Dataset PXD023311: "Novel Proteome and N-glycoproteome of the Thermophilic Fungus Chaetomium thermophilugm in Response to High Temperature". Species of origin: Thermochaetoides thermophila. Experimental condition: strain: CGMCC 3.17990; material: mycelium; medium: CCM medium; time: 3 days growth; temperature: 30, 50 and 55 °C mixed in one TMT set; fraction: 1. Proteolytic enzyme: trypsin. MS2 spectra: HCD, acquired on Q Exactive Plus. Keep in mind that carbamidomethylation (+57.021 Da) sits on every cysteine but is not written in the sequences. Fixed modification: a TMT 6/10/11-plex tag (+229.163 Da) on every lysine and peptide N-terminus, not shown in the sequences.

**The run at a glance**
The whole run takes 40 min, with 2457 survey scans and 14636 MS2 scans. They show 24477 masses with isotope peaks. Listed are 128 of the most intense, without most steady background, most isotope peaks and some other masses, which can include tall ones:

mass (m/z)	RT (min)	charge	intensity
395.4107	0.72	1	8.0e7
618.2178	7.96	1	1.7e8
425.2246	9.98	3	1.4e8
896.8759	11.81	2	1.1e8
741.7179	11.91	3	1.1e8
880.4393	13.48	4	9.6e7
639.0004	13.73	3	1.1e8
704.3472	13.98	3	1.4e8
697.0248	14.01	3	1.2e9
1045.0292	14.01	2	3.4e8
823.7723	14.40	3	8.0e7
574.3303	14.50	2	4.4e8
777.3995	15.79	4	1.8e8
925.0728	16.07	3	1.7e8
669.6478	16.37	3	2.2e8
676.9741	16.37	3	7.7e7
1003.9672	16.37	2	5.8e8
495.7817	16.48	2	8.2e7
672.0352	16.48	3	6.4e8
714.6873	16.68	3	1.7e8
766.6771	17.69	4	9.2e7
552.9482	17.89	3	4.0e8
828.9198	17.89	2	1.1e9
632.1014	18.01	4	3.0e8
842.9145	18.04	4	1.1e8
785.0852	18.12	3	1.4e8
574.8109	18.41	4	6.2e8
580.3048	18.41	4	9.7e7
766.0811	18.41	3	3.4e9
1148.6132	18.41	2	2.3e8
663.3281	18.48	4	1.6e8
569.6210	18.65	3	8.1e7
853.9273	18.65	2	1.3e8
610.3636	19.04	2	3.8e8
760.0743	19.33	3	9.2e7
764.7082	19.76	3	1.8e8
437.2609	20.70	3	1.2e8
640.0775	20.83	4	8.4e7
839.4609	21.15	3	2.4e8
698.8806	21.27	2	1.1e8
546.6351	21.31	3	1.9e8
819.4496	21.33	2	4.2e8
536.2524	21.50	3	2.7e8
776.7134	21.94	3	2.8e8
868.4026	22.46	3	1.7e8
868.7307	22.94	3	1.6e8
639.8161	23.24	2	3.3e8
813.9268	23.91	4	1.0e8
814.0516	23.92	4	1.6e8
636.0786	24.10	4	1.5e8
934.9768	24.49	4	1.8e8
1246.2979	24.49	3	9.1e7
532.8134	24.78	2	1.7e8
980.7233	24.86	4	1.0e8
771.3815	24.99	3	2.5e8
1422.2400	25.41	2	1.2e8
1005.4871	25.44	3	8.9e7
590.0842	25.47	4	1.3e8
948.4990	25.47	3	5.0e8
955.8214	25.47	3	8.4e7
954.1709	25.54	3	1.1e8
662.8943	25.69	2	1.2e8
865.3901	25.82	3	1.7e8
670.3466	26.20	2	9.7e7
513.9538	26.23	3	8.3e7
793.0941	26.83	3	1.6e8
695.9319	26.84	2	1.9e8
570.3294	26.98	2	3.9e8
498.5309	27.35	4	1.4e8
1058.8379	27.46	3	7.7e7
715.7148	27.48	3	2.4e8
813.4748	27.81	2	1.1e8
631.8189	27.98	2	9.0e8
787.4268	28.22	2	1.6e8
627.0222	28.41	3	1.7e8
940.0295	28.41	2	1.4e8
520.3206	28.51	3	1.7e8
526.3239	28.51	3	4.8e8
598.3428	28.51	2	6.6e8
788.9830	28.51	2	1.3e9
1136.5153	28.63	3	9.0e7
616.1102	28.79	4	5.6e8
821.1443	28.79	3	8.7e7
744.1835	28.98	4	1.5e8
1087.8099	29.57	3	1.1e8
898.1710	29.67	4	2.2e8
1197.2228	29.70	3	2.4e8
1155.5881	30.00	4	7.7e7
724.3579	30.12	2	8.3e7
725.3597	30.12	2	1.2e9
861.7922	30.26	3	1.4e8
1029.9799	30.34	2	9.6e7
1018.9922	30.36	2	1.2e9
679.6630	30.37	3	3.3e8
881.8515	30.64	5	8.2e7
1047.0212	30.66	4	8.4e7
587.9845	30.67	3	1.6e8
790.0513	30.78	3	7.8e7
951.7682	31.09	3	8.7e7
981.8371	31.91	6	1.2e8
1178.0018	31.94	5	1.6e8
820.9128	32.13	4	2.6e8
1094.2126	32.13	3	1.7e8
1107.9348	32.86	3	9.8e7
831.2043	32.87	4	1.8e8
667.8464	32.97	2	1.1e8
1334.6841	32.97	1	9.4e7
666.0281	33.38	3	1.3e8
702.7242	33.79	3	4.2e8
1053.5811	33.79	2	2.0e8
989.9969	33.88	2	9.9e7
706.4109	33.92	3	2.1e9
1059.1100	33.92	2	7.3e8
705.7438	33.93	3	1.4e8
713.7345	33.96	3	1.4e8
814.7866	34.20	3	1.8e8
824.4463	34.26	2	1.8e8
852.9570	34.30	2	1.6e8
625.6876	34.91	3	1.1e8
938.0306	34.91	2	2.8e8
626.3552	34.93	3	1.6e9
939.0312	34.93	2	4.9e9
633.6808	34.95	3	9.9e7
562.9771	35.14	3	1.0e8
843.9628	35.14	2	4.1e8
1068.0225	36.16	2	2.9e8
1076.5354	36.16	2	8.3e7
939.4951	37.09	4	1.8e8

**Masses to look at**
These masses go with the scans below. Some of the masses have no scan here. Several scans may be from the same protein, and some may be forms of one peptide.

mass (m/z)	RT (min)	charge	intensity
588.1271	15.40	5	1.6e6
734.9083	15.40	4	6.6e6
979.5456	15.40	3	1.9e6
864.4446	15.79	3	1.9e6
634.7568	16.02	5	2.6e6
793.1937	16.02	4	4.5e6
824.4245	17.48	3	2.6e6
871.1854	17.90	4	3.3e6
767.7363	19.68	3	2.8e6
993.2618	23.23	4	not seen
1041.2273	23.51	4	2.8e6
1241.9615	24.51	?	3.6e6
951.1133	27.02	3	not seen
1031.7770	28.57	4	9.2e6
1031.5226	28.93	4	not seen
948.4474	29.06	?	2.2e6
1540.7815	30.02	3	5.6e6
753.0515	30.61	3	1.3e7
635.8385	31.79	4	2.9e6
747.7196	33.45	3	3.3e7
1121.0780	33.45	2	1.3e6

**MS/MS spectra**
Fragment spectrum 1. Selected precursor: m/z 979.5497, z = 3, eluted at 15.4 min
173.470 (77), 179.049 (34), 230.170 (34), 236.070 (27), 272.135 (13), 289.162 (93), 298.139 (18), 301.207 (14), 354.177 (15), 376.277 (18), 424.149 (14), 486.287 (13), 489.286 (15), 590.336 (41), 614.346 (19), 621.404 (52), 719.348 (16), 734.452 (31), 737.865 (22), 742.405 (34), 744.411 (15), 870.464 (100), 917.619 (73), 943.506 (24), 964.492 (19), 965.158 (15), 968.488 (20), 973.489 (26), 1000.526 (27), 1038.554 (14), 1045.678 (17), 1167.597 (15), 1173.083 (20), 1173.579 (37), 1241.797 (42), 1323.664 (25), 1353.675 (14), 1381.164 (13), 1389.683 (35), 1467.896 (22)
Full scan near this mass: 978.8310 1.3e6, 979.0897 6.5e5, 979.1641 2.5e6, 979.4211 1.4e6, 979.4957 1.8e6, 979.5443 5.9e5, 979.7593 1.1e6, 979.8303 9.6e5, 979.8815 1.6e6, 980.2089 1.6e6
Proposed peptides:
1) QQQQQPAESSQPEPVQPSKK: fairly confident, 90%
Matched peaks:
173.470 77 ?
179.049 34 ?
230.170 34 whole tag
236.070 27 ?
272.135 13 ?
289.162 93 ?
298.139 18 internal PAE
301.207 14 ?
354.177 15 internal QQP
376.277 18 y(1)
424.149 14 ?
486.287 13 b(2)
489.286 15 ?
590.336 41 ?
614.346 19 b(3)
621.404 52 y(7)++
719.348 16 ?
734.452 31 y(9)++
737.865 22 ?
742.405 34 b(4)
744.411 15 ?
870.464 100 b(5)
917.619 73 y(4)
943.506 24 ?
964.492 19 ?
965.158 15 ?
968.488 20 ?
973.489 26 ?
1000.526 27 ?
1038.554 14 b(7)
1045.678 17 y(5)
1167.597 15 b(8)
1173.083 20 ?
1173.579 37 ?
1241.797 42 y(7)
1323.664 25 ?
1353.675 14 ?
1381.164 13 ?
1389.683 35 ?
1467.896 22 y(9)

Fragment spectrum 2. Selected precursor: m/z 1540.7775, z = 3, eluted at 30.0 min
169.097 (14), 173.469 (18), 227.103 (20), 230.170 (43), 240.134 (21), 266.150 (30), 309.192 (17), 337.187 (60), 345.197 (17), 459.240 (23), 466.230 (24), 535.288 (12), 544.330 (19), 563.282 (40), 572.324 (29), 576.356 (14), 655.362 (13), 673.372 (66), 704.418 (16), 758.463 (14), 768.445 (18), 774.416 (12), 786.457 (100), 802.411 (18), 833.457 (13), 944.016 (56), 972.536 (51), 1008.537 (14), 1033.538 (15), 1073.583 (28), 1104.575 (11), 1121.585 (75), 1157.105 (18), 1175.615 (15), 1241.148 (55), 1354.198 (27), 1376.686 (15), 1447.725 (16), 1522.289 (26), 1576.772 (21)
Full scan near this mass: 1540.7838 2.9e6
Proposed peptides:
1) DNLTLWTSSEAEPPAAPEPAAPEEPKQEAAAEEQKAE isolated at M+1: confident, 99%
Matched peaks:
169.097 14 internal PA
173.469 18 ?
227.103 20 internal EP
230.170 43 whole tag
240.134 21 internal PAA
266.150 30 internal PPA
309.192 17 ?
337.187 60 internal PPAA
345.197 17 b(1)
459.240 23 b(2)
466.230 24 internal PAAPE
535.288 12 ?
544.330 19 a(3)
563.282 40 internal PPAAPE
572.324 29 b(3)
576.356 14 y(3)
655.362 13 b(4)-H2O
673.372 66 b(4)
704.418 16 y(4)
758.463 14 a(5)
768.445 18 b(5)-H2O
774.416 12 ?
786.457 100 b(5)
802.411 18 ?
833.457 13 y(5)
944.016 56 y(13)++
972.536 51 b(6)
1008.537 14 y(14)++
1033.538 15 y(7)
1073.583 28 b(7)
1104.575 11 y(8)
1121.585 75 y(16)++
1157.105 18 y(17)++
1175.615 15 y(9)
1241.148 55 y(19)++
1354.198 27 y(21)++
1376.686 15 b(10)
1447.725 16 b(11)
1522.289 26 y(25)++
1576.772 21 b(12)

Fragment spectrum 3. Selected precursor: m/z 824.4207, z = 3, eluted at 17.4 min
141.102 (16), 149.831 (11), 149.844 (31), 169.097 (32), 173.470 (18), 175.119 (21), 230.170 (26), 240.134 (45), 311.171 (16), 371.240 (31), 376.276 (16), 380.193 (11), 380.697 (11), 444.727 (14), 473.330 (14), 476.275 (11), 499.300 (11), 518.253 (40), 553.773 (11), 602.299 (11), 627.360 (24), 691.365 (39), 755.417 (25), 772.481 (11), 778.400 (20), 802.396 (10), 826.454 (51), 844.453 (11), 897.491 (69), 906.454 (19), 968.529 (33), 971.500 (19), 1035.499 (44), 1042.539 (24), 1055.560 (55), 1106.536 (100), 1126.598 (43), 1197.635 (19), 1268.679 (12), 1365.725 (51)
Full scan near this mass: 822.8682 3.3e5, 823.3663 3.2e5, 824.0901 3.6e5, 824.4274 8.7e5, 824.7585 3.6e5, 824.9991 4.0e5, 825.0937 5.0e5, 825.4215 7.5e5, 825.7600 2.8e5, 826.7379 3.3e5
Proposed peptides:
1) VM(+15.99)SQSQEAPAAASAAAQQQPVR: confident, 99%
Matched peaks:
141.102 16 internal AP-CO
149.831 11 ?
149.844 31 ?
169.097 32 internal AP
173.470 18 ?
175.119 21 y(1)
230.170 26 whole tag
240.134 45 internal APA
311.171 16 internal APAA
371.240 31 y(3)
376.276 16 ?
380.193 11 ?
380.697 11 ?
444.727 14 ?
473.330 14 ?
476.275 11 b(2)
499.300 11 y(4)
518.253 40 ?
553.773 11 ?
602.299 11 ?
627.360 24 y(5)
691.365 39 b(4)
755.417 25 y(6)
772.481 11 ?
778.400 20 b(5)
802.396 10 ?
826.454 51 y(7)
844.453 11 ?
897.491 69 y(8)
906.454 19 b(6)
968.529 33 y(9)
971.500 19 b(7)-CH4SO
1035.499 44 b(7)
1042.539 24 b(8)-CH4SO
1055.560 55 y(10)
1106.536 100 b(8)
1126.598 43 y(11)
1197.635 19 y(12)
1268.679 12 y(13)
1365.725 51 y(14)

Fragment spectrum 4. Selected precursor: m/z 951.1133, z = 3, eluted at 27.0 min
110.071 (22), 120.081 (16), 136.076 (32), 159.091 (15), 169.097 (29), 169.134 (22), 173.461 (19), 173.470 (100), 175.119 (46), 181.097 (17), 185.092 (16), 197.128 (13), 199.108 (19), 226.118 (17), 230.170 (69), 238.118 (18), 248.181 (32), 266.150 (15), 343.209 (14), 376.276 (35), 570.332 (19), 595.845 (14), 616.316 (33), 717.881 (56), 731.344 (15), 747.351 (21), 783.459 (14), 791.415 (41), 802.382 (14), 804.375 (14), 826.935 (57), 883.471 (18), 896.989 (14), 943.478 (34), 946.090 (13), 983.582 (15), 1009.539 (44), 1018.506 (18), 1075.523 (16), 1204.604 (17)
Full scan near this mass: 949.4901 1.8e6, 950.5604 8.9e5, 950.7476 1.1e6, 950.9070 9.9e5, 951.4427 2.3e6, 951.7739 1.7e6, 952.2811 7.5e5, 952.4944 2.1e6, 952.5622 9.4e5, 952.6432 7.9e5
Proposed peptides:
1) WDTN(+0.98)GLTGPTAVEM(+15.99)SQDAN(+0.98)GQQQR: fairly confident, 85%
Matched peaks:
110.071 22 ?
120.081 16 ?
136.076 32 ?
159.091 15 immonium W
169.097 29 ?
169.134 22 ?
173.461 19 ?
173.470 100 ?
175.119 46 y(1)
181.097 17 ?
185.092 16 ?
197.128 13 ?
199.108 19 ?
226.118 17 ?
230.170 69 whole tag
238.118 18 ?
248.181 32 ?
266.150 15 ?
343.209 14 ?
376.276 35 ?
570.332 19 ?
595.845 14 ?
616.316 33 y(5)
717.881 56 ?
731.344 15 y(6)
747.351 21 b(4)
783.459 14 ?
791.415 41 ?
802.382 14 y(7)
804.375 14 b(5)
826.935 57 ?
883.471 18 ?
896.989 14 ?
943.478 34 ?
946.090 13 ?
983.582 15 ?
1009.539 44 ?
1018.506 18 b(7)
1075.523 16 b(8)
1204.604 17 ?

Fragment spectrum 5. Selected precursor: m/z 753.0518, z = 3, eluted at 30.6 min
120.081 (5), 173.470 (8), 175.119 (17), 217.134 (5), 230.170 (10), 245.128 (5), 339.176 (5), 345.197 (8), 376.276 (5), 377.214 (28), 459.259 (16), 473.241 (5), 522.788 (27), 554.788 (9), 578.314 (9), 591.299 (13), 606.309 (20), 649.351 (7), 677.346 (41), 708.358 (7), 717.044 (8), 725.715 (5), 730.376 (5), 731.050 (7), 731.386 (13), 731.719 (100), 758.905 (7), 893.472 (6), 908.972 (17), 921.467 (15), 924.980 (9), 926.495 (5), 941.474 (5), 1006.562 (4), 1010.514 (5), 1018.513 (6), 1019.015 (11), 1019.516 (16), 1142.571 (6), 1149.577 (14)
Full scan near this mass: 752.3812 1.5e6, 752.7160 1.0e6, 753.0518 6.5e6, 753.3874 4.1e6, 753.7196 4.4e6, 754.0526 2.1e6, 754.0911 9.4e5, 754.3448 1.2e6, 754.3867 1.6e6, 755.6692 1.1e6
Proposed peptides:
1) DNFAPFIDTM(+15.99)LRPN(+0.98)TTR isolated at M+2: leaning, 75%
2) DNFAPFIDTM(+15.99)LRPNTTR isolated at M+3: doubtful, 5%
Matched peaks for the first candidate:
120.081 5 immonium F
173.470 8 ?
175.119 17 y(1)
217.134 5 ?
230.170 10 whole tag
245.128 5 ?
339.176 5 ?
345.197 8 b(1)
376.276 5 ?
377.214 28 y(3)
459.259 16 ?
473.241 5 internal PFID
522.788 27 ?
554.788 9 ?
578.314 9 a(3)
591.299 13 ?
606.309 20 b(3)
649.351 7 a(4)
677.346 41 b(4)
708.358 7 ?
717.044 8 ?
725.715 5 ?
730.376 5 ?
731.050 7 p-CH4SO+++
731.386 13 p-CH4SO+++ M+1
731.719 100 p-CH4SO+++ M+2
758.905 7 ?
893.472 6 a(6)
908.972 17 ?
921.467 15 b(6)
924.980 9 ?
926.495 5 ?
941.474 5 ?
1006.562 4 ?
1010.514 5 ?
1018.513 6 ?
1019.015 11 ?
1019.516 16 ?
1142.571 6 ?
1149.577 14 b(8)

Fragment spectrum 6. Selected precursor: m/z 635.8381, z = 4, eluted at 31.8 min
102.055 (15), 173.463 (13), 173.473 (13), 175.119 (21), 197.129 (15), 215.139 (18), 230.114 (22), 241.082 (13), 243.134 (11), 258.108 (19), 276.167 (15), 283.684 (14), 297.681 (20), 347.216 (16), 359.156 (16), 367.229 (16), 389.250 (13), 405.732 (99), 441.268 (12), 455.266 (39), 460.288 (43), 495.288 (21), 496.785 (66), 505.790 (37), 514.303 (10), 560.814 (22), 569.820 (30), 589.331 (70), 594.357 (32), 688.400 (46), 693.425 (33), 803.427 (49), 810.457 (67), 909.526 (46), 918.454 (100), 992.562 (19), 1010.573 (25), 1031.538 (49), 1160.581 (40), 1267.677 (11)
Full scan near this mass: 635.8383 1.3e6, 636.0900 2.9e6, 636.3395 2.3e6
Proposed peptides:
1) HQVVN(+0.98)VTQEIEIDDVEALTR isolated at M+2: tentative, 45%
2) HQVVNVTQEIEIDDVEALTR isolated at M+3: doubtful, 25%
3) HQVVNVTQ(+0.98)EIEIDDVEALTR isolated at M+2: doubtful, 15%
Matched peaks for the first candidate:
102.055 15 immonium E
173.463 13 ?
173.473 13 ?
175.119 21 y(1)
197.129 15 internal LT-H2O
215.139 18 internal LT
230.114 22 internal TQ
241.082 13 ?
243.134 11 internal EI
258.108 19 internal QE
276.167 15 y(2)
283.684 14 ?
297.681 20 b(3)++
347.216 16 b(4)++
359.156 16 internal TQE
367.229 16 b(1)
389.250 13 y(3)
405.732 99 ?
441.268 12 ?
455.266 39 ?
460.288 43 y(4)
495.288 21 b(2)
496.785 66 ?
505.790 37 ?
514.303 10 ?
560.814 22 ?
569.820 30 ?
589.331 70 y(5)
594.357 32 b(3)
688.400 46 y(6)
693.425 33 b(4)
803.427 49 y(7)
810.457 67 ?
909.526 46 ?
918.454 100 y(8)
992.562 19 ?
1010.573 25 ?
1031.538 49 y(9)
1160.581 40 y(10)
1267.677 11 ?

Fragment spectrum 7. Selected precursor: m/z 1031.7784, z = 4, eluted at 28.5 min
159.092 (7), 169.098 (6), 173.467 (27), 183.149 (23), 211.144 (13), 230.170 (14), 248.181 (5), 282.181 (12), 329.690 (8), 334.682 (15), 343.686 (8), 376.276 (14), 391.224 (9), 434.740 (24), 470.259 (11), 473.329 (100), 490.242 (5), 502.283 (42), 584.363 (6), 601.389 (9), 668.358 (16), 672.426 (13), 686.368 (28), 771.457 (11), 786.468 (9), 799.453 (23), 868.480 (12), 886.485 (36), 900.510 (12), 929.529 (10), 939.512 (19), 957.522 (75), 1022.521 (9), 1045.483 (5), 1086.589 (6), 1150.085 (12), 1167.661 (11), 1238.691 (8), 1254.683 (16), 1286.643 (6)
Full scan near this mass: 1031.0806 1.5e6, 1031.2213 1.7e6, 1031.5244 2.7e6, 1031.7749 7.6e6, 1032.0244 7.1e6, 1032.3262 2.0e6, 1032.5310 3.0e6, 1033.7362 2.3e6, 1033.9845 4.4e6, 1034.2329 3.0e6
Proposed peptides:
1) TGNPSISAPIAN(+0.98)GAASANPSAPHPASNWPAWNNAQPK isolated at M+1: tentative, 50%
2) TGNPSISAPIANGAASAN(+0.98)PSAPHPASNWPAWNNAQPK isolated at M+1: doubtful, 30%
3) TGNPSISAPIAN(+0.98)GAASAN(+0.98)PSAPHPASNWPAWNNAQPK: doubtful, 10%
Matched peaks for the first candidate:
159.092 7 immonium W
169.098 6 internal AP
173.467 27 ?
183.149 23 internal PI-CO
211.144 13 internal PI
230.170 14 whole tag
248.181 5 ?
282.181 12 internal API
329.690 8 ?
334.682 15 ?
343.686 8 ?
376.276 14 y(1)
391.224 9 ?
434.740 24 ?
470.259 11 ?
473.329 100 y(2)
490.242 5 internal PSAPH
502.283 42 b(3)
584.363 6 y(3)-NH3
601.389 9 y(3)
668.358 16 b(5)-H2O
672.426 13 y(4)
686.368 28 b(5)
771.457 11 a(6)
786.468 9 y(5)
799.453 23 b(6)
868.480 12 b(7)-H2O
886.485 36 b(7)
900.510 12 y(6)
929.529 10 a(8)
939.512 19 b(8)-H2O
957.522 75 b(8)
1022.521 9 y(16)++
1045.483 5 ?
1086.589 6 y(7)
1150.085 12 y(19)++
1167.661 11 b(10)
1238.691 8 b(11)
1254.683 16 y(9)
1286.643 6 ?

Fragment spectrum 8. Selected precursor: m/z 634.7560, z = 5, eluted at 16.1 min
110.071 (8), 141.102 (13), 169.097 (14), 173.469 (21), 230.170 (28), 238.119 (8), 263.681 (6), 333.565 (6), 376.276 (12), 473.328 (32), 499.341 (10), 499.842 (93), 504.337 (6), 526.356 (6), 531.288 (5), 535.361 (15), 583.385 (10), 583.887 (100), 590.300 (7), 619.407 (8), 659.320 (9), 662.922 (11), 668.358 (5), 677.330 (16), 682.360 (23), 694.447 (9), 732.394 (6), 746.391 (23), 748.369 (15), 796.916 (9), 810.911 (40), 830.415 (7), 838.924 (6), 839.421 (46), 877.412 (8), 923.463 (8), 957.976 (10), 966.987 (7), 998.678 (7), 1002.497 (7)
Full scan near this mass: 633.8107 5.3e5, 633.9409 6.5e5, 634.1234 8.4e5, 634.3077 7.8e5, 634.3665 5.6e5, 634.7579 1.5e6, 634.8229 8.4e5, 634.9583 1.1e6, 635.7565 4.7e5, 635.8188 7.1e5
Proposed peptides:
1) ESSGSAEEKQEGPASAPAPAKPK: confident, 99%
Matched peaks:
110.071 8 ?
141.102 13 internal PA-CO
169.097 14 internal PA
173.469 21 ?
230.170 28 whole tag
238.119 8 ?
263.681 6 ?
333.565 6 y(5)+++
376.276 12 y(1)
473.328 32 y(2)
499.341 10 ?
499.842 93 y(5)++
504.337 6 ?
526.356 6 internal PAK
531.288 5 ?
535.361 15 y(6)++
583.385 10 ?
583.887 100 y(7)++
590.300 7 b(4)
619.407 8 y(8)++
659.320 9 b(5)-H2O
662.922 11 y(9)++
668.358 5 ?
677.330 16 b(5)
682.360 23 b(9)++
694.447 9 internal PAPAK
732.394 6 ?
746.391 23 b(10)++
748.369 15 b(6)
796.916 9 ?
810.911 40 b(11)++
830.415 7 b(12)-H2O++
838.924 6 ?
839.421 46 b(12)++
877.412 8 b(7)
923.463 8 b(14)++
957.976 10 b(15)-H2O++
966.987 7 b(15)++
998.678 7 y(5)
1002.497 7 b(16)++

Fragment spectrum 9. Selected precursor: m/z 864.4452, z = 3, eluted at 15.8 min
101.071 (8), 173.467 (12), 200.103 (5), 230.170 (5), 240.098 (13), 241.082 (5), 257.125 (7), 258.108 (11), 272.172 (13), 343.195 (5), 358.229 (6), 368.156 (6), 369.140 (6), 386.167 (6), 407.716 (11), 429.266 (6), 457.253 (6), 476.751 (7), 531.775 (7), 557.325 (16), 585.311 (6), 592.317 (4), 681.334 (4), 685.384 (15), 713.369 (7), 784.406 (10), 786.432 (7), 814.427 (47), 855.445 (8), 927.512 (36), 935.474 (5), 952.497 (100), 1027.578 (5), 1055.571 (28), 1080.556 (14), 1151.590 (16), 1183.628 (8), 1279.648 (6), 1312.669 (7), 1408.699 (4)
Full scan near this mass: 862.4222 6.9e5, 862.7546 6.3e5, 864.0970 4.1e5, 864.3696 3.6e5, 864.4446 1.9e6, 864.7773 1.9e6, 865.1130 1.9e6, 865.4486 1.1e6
Proposed peptides:
1) QAQQELQQQ(+0.98)QAQPAAQQGQPR: fairly confident, 85%
2) QAQQELQQQQAQPAAQQGQPR isolated at M+1: doubtful, 10%
Matched peaks for the first candidate:
101.071 8 immonium Q
173.467 12 ?
200.103 5 internal AQ
230.170 5 whole tag
240.098 13 internal QE-H2O
241.082 5 ?
257.125 7 internal QQ
258.108 11 internal QE
272.172 13 y(2)
343.195 5 ?
358.229 6 b(1)
368.156 6 internal QQE-H2O
369.140 6 ?
386.167 6 internal QQE
407.716 11 ?
429.266 6 b(2)
457.253 6 y(4)
476.751 7 y(9)++
531.775 7 ?
557.325 16 b(3)
585.311 6 y(5)
592.317 4 ?
681.334 4 ?
685.384 15 b(4)
713.369 7 y(6)
784.406 10 y(7)
786.432 7 a(5)
814.427 47 b(5)
855.445 8 y(8)
927.512 36 b(6)
935.474 5 y(9)-NH3
952.497 100 y(9)
1027.578 5 a(7)
1055.571 28 b(7)
1080.556 14 y(10)
1151.590 16 y(11)
1183.628 8 b(8)
1279.648 6 y(12)
1312.669 7 b(9)
1408.699 4 y(13)

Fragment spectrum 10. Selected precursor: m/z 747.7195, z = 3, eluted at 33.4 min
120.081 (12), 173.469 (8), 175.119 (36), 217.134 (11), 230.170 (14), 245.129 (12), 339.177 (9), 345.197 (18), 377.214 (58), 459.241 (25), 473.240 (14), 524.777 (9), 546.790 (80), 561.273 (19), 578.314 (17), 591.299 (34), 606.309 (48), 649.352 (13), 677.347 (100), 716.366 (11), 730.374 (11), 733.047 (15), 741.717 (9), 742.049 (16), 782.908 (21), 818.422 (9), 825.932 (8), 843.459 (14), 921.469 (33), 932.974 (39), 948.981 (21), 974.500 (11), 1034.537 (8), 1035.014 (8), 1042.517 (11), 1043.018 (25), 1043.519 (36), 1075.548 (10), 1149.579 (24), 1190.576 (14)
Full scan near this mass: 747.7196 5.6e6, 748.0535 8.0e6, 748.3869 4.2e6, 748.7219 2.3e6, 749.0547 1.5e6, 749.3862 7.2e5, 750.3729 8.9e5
Proposed peptides:
1) DNFAPFIDTMLRPN(+0.98)TTR isolated at M+2: fairly confident, 90%
Matched peaks:
120.081 12 immonium F
173.469 8 ?
175.119 36 y(1)
217.134 11 internal PF-CO
230.170 14 whole tag
245.129 12 internal PF
339.177 9 ?
345.197 18 b(1)
377.214 58 y(3)
459.241 25 b(2)
473.240 14 internal PFID
524.777 9 ?
546.790 80 ?
561.273 19 ?
578.314 17 a(3)
591.299 34 ?
606.309 48 b(3)
649.352 13 a(4)
677.347 100 b(4)
716.366 11 ?
730.374 11 ?
733.047 15 ?
741.717 9 ?
742.049 16 ?
782.908 21 ?
818.422 9 ?
825.932 8 b(12)++
843.459 14 ?
921.469 33 b(6)
932.974 39 ?
948.981 21 ?
974.500 11 ?
1034.537 8 ?
1035.014 8 ?
1042.517 11 ?
1043.018 25 ?
1043.519 36 ?
1075.548 10 ?
1149.579 24 b(8)
1190.576 14 ?

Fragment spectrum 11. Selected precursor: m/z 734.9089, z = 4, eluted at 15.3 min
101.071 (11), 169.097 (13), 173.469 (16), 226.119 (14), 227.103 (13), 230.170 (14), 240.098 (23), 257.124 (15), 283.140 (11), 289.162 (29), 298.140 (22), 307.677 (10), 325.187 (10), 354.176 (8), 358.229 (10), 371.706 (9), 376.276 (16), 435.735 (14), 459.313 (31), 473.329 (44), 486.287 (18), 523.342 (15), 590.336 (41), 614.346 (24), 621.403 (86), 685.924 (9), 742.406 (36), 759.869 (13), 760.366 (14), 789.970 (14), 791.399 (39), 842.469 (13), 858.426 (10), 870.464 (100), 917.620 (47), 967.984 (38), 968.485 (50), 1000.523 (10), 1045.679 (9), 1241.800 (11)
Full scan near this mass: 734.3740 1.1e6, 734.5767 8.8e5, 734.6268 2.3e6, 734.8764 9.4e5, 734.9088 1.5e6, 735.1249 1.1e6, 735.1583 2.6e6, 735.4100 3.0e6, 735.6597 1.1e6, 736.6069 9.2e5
Same neutral mass as scan 1, in a different charge state and at about the same time. The peaks in common include that scan's b(3), b(4), b(5), y(1), y(4), y(5), y(7) and y(7)++.
Proposed peptides:
1) QQQQQPAESSQPEPVQPSKK: confident, 99%
Matched peaks:
101.071 11 immonium Q
169.097 13 internal PA
173.469 16 ?
226.119 14 internal QP
227.103 13 internal PE
230.170 14 whole tag
240.098 23 ?
257.124 15 internal QQ
283.140 11 ?
289.162 29 ?
298.140 22 internal PAE
307.677 10 ?
325.187 10 internal PVQ
354.176 8 internal QQP
358.229 10 b(1)
371.706 9 ?
376.276 16 y(1)
435.735 14 ?
459.313 31 y(4)++
473.329 44 ?
486.287 18 b(2)
523.342 15 y(5)++
590.336 41 ?
614.346 24 b(3)
621.403 86 y(7)++
685.924 9 y(8)++
742.406 36 b(4)
759.869 13 ?
760.366 14 ?
789.970 14 y(10)-NH3++
791.399 39 ?
842.469 13 a(5)
858.426 10 ?
870.464 100 b(5)
917.620 47 y(4)
967.984 38 ?
968.485 50 ?
1000.523 10 ?
1045.679 9 y(5)
1241.800 11 y(7)

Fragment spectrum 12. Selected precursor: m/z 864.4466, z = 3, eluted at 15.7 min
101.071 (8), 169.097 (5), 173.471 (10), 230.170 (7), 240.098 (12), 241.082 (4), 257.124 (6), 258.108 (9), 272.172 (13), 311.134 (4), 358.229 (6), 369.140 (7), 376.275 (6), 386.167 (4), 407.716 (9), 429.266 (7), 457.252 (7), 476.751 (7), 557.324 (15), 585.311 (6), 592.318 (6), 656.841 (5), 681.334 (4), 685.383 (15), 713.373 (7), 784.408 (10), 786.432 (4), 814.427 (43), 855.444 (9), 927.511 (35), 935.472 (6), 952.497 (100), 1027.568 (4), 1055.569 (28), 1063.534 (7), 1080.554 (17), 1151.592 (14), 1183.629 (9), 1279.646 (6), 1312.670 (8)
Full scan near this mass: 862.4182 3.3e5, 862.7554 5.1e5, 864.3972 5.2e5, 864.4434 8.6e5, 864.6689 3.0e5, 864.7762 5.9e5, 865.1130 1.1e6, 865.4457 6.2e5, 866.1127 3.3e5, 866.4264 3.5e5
Same precursor as scan 9 and at about the same time. Recurring here: that scan's y(6), y(7), y(8), y(9), y(9)++, y(10), y(11) and y(12).
Proposed peptides:
1) QAQQELQQQ(+0.98)QAQPAAQQGQPR: leaning, 75%
2) QAQQELQQQQAQPAAQQGQPR isolated at M+1: doubtful, 25%
Matched peaks for the first candidate:
101.071 8 immonium Q
169.097 5 internal PA
173.471 10 ?
230.170 7 whole tag
240.098 12 internal QE-H2O
241.082 4 ?
257.124 6 internal QQ
258.108 9 internal QE
272.172 13 y(2)
311.134 4 ?
358.229 6 b(1)
369.140 7 ?
376.275 6 ?
386.167 4 internal QQE
407.716 9 ?
429.266 7 b(2)
457.252 7 y(4)
476.751 7 y(9)++
557.324 15 b(3)
585.311 6 y(5)
592.318 6 ?
656.841 5 ?
681.334 4 ?
685.383 15 b(4)
713.373 7 y(6)
784.408 10 y(7)
786.432 4 a(5)
814.427 43 b(5)
855.444 9 y(8)
927.511 35 b(6)
935.472 6 y(9)-NH3
952.497 100 y(9)
1027.568 4 a(7)
1055.569 28 b(7)
1063.534 7 y(10)-NH3
1080.554 17 y(10)
1151.592 14 y(11)
1183.629 9 b(8)
1279.646 6 y(12)
1312.670 8 b(9)

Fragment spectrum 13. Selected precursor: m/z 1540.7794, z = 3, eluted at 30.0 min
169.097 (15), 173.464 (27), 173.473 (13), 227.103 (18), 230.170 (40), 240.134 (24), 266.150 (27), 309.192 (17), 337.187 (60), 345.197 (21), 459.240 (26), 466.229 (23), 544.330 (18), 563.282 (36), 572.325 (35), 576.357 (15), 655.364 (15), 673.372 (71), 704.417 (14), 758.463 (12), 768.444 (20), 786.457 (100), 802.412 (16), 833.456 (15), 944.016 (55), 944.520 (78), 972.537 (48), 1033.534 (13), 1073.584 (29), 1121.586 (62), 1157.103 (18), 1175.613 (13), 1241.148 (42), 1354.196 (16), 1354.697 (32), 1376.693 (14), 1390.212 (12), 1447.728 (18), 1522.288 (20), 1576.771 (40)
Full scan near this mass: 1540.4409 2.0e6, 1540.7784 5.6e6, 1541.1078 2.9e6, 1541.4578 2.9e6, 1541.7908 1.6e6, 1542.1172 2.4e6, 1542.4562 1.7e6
Proposed peptides:
1) DNLTLWTSSEAEPPAAPEPAAPEEPKQEAAAEEQKAE isolated at M+1: confident, 99%
Matched peaks:
169.097 15 internal PA
173.464 27 ?
173.473 13 ?
227.103 18 internal EP
230.170 40 whole tag
240.134 24 internal PAA
266.150 27 internal PPA
309.192 17 ?
337.187 60 internal PPAA
345.197 21 b(1)
459.240 26 b(2)
466.229 23 internal PAAPE
544.330 18 a(3)
563.282 36 internal PPAAPE
572.325 35 b(3)
576.357 15 y(3)
655.364 15 b(4)-H2O
673.372 71 b(4)
704.417 14 y(4)
758.463 12 a(5)
768.444 20 b(5)-H2O
786.457 100 b(5)
802.412 16 ?
833.456 15 y(5)
944.016 55 y(13)++
944.520 78 y(13)++ M+1
972.537 48 b(6)
1033.534 13 y(7)
1073.584 29 b(7)
1121.586 62 y(16)++
1157.103 18 y(17)++
1175.613 13 y(9)
1241.148 42 y(19)++
1354.196 16 y(21)++
1354.697 32 y(21)++ M+1
1376.693 14 b(10)
1390.212 12 ?
1447.728 18 b(11)
1522.288 20 y(25)++
1576.771 40 b(12)

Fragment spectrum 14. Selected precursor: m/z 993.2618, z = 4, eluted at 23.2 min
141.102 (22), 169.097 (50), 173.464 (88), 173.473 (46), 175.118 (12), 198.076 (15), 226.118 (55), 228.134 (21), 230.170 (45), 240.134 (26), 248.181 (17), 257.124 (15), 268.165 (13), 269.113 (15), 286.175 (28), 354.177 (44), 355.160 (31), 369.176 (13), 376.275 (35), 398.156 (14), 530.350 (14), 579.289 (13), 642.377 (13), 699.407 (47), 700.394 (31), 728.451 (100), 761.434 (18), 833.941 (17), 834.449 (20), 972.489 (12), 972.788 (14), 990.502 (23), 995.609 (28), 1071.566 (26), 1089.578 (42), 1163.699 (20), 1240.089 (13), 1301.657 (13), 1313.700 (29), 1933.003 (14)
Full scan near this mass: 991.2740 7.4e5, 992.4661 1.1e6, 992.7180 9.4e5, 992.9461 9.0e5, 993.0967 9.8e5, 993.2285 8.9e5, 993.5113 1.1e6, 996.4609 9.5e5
Proposed peptides: unknown

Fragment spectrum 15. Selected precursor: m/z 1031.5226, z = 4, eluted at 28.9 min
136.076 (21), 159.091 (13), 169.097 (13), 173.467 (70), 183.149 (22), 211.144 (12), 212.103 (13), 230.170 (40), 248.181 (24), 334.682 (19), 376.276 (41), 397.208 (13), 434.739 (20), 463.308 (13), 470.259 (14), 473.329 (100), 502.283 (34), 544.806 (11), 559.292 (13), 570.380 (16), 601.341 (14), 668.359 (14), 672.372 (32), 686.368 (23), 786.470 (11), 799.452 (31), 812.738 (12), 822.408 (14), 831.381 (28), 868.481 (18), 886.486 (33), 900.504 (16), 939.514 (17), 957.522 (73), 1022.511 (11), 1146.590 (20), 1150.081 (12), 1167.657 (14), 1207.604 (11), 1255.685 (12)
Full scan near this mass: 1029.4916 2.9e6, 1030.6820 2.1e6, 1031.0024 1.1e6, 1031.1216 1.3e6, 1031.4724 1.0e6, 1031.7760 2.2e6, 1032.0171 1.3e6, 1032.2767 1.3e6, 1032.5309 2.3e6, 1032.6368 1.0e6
Proposed peptides:
1) TGNPSISAPIAN(+0.98)GAASANPSAPHPASNWPAWNNAQPK: tentative, 45%
2) TGNPSISAPIANGAASAN(+0.98)PSAPHPASNWPAWNNAQPK: doubtful, 35%
3) TGNPSISAPIANGAASANPSAPHPASNWPAWNNAQPK isolated at M+1: doubtful, 5%
Matched peaks for the first candidate:
136.076 21 ?
159.091 13 immonium W
169.097 13 internal AP
173.467 70 ?
183.149 22 internal PI-CO
211.144 12 internal PI
212.103 13 internal NP
230.170 40 whole tag
248.181 24 ?
334.682 19 ?
376.276 41 y(1)
397.208 13 internal PIAN(+0.98)
434.739 20 ?
463.308 13 ?
470.259 14 ?
473.329 100 y(2)
502.283 34 b(3)
544.806 11 ?
559.292 13 ?
570.380 16 ?
601.341 14 ?
668.359 14 b(5)-H2O
672.372 32 ?
686.368 23 b(5)
786.470 11 y(5)
799.452 31 b(6)
812.738 12 ?
822.408 14 ?
831.381 28 ?
868.481 18 b(7)-H2O
886.486 33 b(7)
900.504 16 y(6)
939.514 17 b(8)-H2O
957.522 73 b(8)
1022.511 11 ?
1146.590 20 ?
1150.081 12 y(19)++
1167.657 14 b(10)
1207.604 11 ?
1255.685 12 ?

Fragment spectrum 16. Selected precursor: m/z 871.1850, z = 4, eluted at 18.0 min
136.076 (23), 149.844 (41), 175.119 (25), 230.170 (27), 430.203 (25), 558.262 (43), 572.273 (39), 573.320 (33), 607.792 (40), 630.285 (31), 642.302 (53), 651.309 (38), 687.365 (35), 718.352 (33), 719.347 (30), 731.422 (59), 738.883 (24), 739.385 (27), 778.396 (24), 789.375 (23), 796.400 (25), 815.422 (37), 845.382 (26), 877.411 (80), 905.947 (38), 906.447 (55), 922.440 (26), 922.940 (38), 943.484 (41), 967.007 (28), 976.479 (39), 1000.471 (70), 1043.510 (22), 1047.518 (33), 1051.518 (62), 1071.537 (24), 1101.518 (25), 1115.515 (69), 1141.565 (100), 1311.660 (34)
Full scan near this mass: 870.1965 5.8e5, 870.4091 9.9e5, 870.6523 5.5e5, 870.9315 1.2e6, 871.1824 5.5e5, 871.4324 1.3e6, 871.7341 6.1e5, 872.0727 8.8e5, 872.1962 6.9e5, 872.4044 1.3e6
Proposed peptides:
1) QSQNQQQQPVEIHDDEPARYEPPPPPAR isolated at M+1: fairly confident, 90%
Matched peaks:
136.076 23 immonium Y
149.844 41 ?
175.119 25 y(1)
230.170 27 whole tag
430.203 25 ?
558.262 43 ?
572.273 39 ?
573.320 33 b(3)
607.792 40 ?
630.285 31 ?
642.302 53 ?
651.309 38 ?
687.365 35 b(4)
718.352 33 ?
719.347 30 ?
731.422 59 y(7)
738.883 24 y(13)++
739.385 27 y(13)++ M+1
778.396 24 ?
789.375 23 ?
796.400 25 y(14)++
815.422 37 b(5)
845.382 26 ?
877.411 80 ?
905.947 38 ?
906.447 55 ?
922.440 26 y(16)++
922.940 38 y(16)++ M+1
943.484 41 b(6)
967.007 28 ?
976.479 39 ?
1000.471 70 ?
1043.510 22 y(18)++
1047.518 33 ?
1051.518 62 ?
1071.537 24 b(7)
1101.518 25 ?
1115.515 69 ?
1141.565 100 y(20)++
1311.660 34 ?

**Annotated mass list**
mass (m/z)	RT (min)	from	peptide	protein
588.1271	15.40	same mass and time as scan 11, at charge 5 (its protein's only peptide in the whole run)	QQQQQPAESSQPEPVQPSKK	Ubiquitin carboxyl-terminal hydrolase 19 (G0S547) (rests on one peptide)
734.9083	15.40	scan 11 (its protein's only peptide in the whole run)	QQQQQPAESSQPEPVQPSKK	Ubiquitin carboxyl-terminal hydrolase 19 (G0S547) (rests on one peptide)
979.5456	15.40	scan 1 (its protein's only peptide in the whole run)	QQQQQPAESSQPEPVQPSKK	Ubiquitin carboxyl-terminal hydrolase 19 (G0S547) (rests on one peptide)
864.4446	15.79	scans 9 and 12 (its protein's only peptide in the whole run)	QAQQELQQQ(+0.98)QAQPAAQQGQPR	ATP-dependent RNA helicase DHH1 (G0S2S5) (rests on one peptide)
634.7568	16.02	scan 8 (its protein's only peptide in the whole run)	ESSGSAEEKQEGPASAPAPAKPK	Actin cytoskeleton-regulatory complex protein SLA1 (G0RZJ6) (rests on one peptide)
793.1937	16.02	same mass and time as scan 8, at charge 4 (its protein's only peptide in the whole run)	ESSGSAEEKQEGPASAPAPAKPK	Actin cytoskeleton-regulatory complex protein SLA1 (G0RZJ6) (rests on one peptide)
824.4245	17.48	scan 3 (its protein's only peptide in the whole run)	VM(+15.99)SQSQEAPAAASAAAQQQPVR	Uncharacterized protein (G0S8E2) (rests on one peptide)
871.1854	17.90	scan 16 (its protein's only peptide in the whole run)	QSQNQQQQPVEIHDDEPARYEPPPPPAR isolated at M+1	Uncharacterized protein (G0S8E2) (rests on one peptide)
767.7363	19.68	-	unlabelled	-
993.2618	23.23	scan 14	unlabelled	-
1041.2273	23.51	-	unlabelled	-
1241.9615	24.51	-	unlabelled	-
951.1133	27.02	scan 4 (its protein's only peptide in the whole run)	WDTN(+0.98)GLTGPTAVEM(+15.99)SQDAN(+0.98)GQQQR	Carboxylic ester hydrolase (G0S4V4) (rests on one peptide)
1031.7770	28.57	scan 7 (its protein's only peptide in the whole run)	TGNPSISAPIAN(+0.98)GAASANPSAPHPASNWPAWNNAQPK isolated at M+1 (uncertain)	Carboxylic ester hydrolase (G0S4V4) (rests on one peptide)
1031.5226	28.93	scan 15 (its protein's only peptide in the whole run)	TGNPSISAPIAN(+0.98)GAASANPSAPHPASNWPAWNNAQPK (modification uncertain)	Carboxylic ester hydrolase (G0S4V4) (rests on one peptide)
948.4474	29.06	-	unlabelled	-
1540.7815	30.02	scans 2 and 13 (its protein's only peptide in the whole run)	DNLTLWTSSEAEPPAAPEPAAPEEPKQEAAAEEQKAE isolated at M+1	Putative 14-3-3 protein (G0SBQ5) (rests on one peptide)
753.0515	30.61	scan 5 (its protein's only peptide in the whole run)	DNFAPFIDTM(+15.99)LRPN(+0.98)TTR isolated at M+2 (uncertain)	Kelch repeat-containing protein (G0S878), if the peptide is right (rests on one peptide)
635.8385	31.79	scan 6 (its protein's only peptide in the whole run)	HQVVN(+0.98)VTQEIEIDDVEALTR isolated at M+2 (uncertain)	Uncharacterized protein (G0RZP6) (rests on one peptide)
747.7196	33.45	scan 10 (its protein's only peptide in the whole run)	DNFAPFIDTMLRPN(+0.98)TTR isolated at M+2	Kelch repeat-containing protein (G0S878) (rests on one peptide)
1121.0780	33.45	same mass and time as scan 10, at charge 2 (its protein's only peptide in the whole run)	DNFAPFIDTMLRPN(+0.98)TTR isolated at M+2	Kelch repeat-containing protein (G0S878) (rests on one peptide)

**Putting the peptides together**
- Scans 3 and 16: 2 peptides of Uncharacterized protein (CTHT_0029570, G0S8E2, Chaetomium thermophilum). These scans cover residues 226-247 and 494-521 of its 950 residues.
- Scans 4, 7 and 15: 2 peptides of Carboxylic ester hydrolase (CTHT_0031800, G0S4V4, Chaetomium thermophilum). These scans cover residues 433-456 and 529-565 of its 627 residues.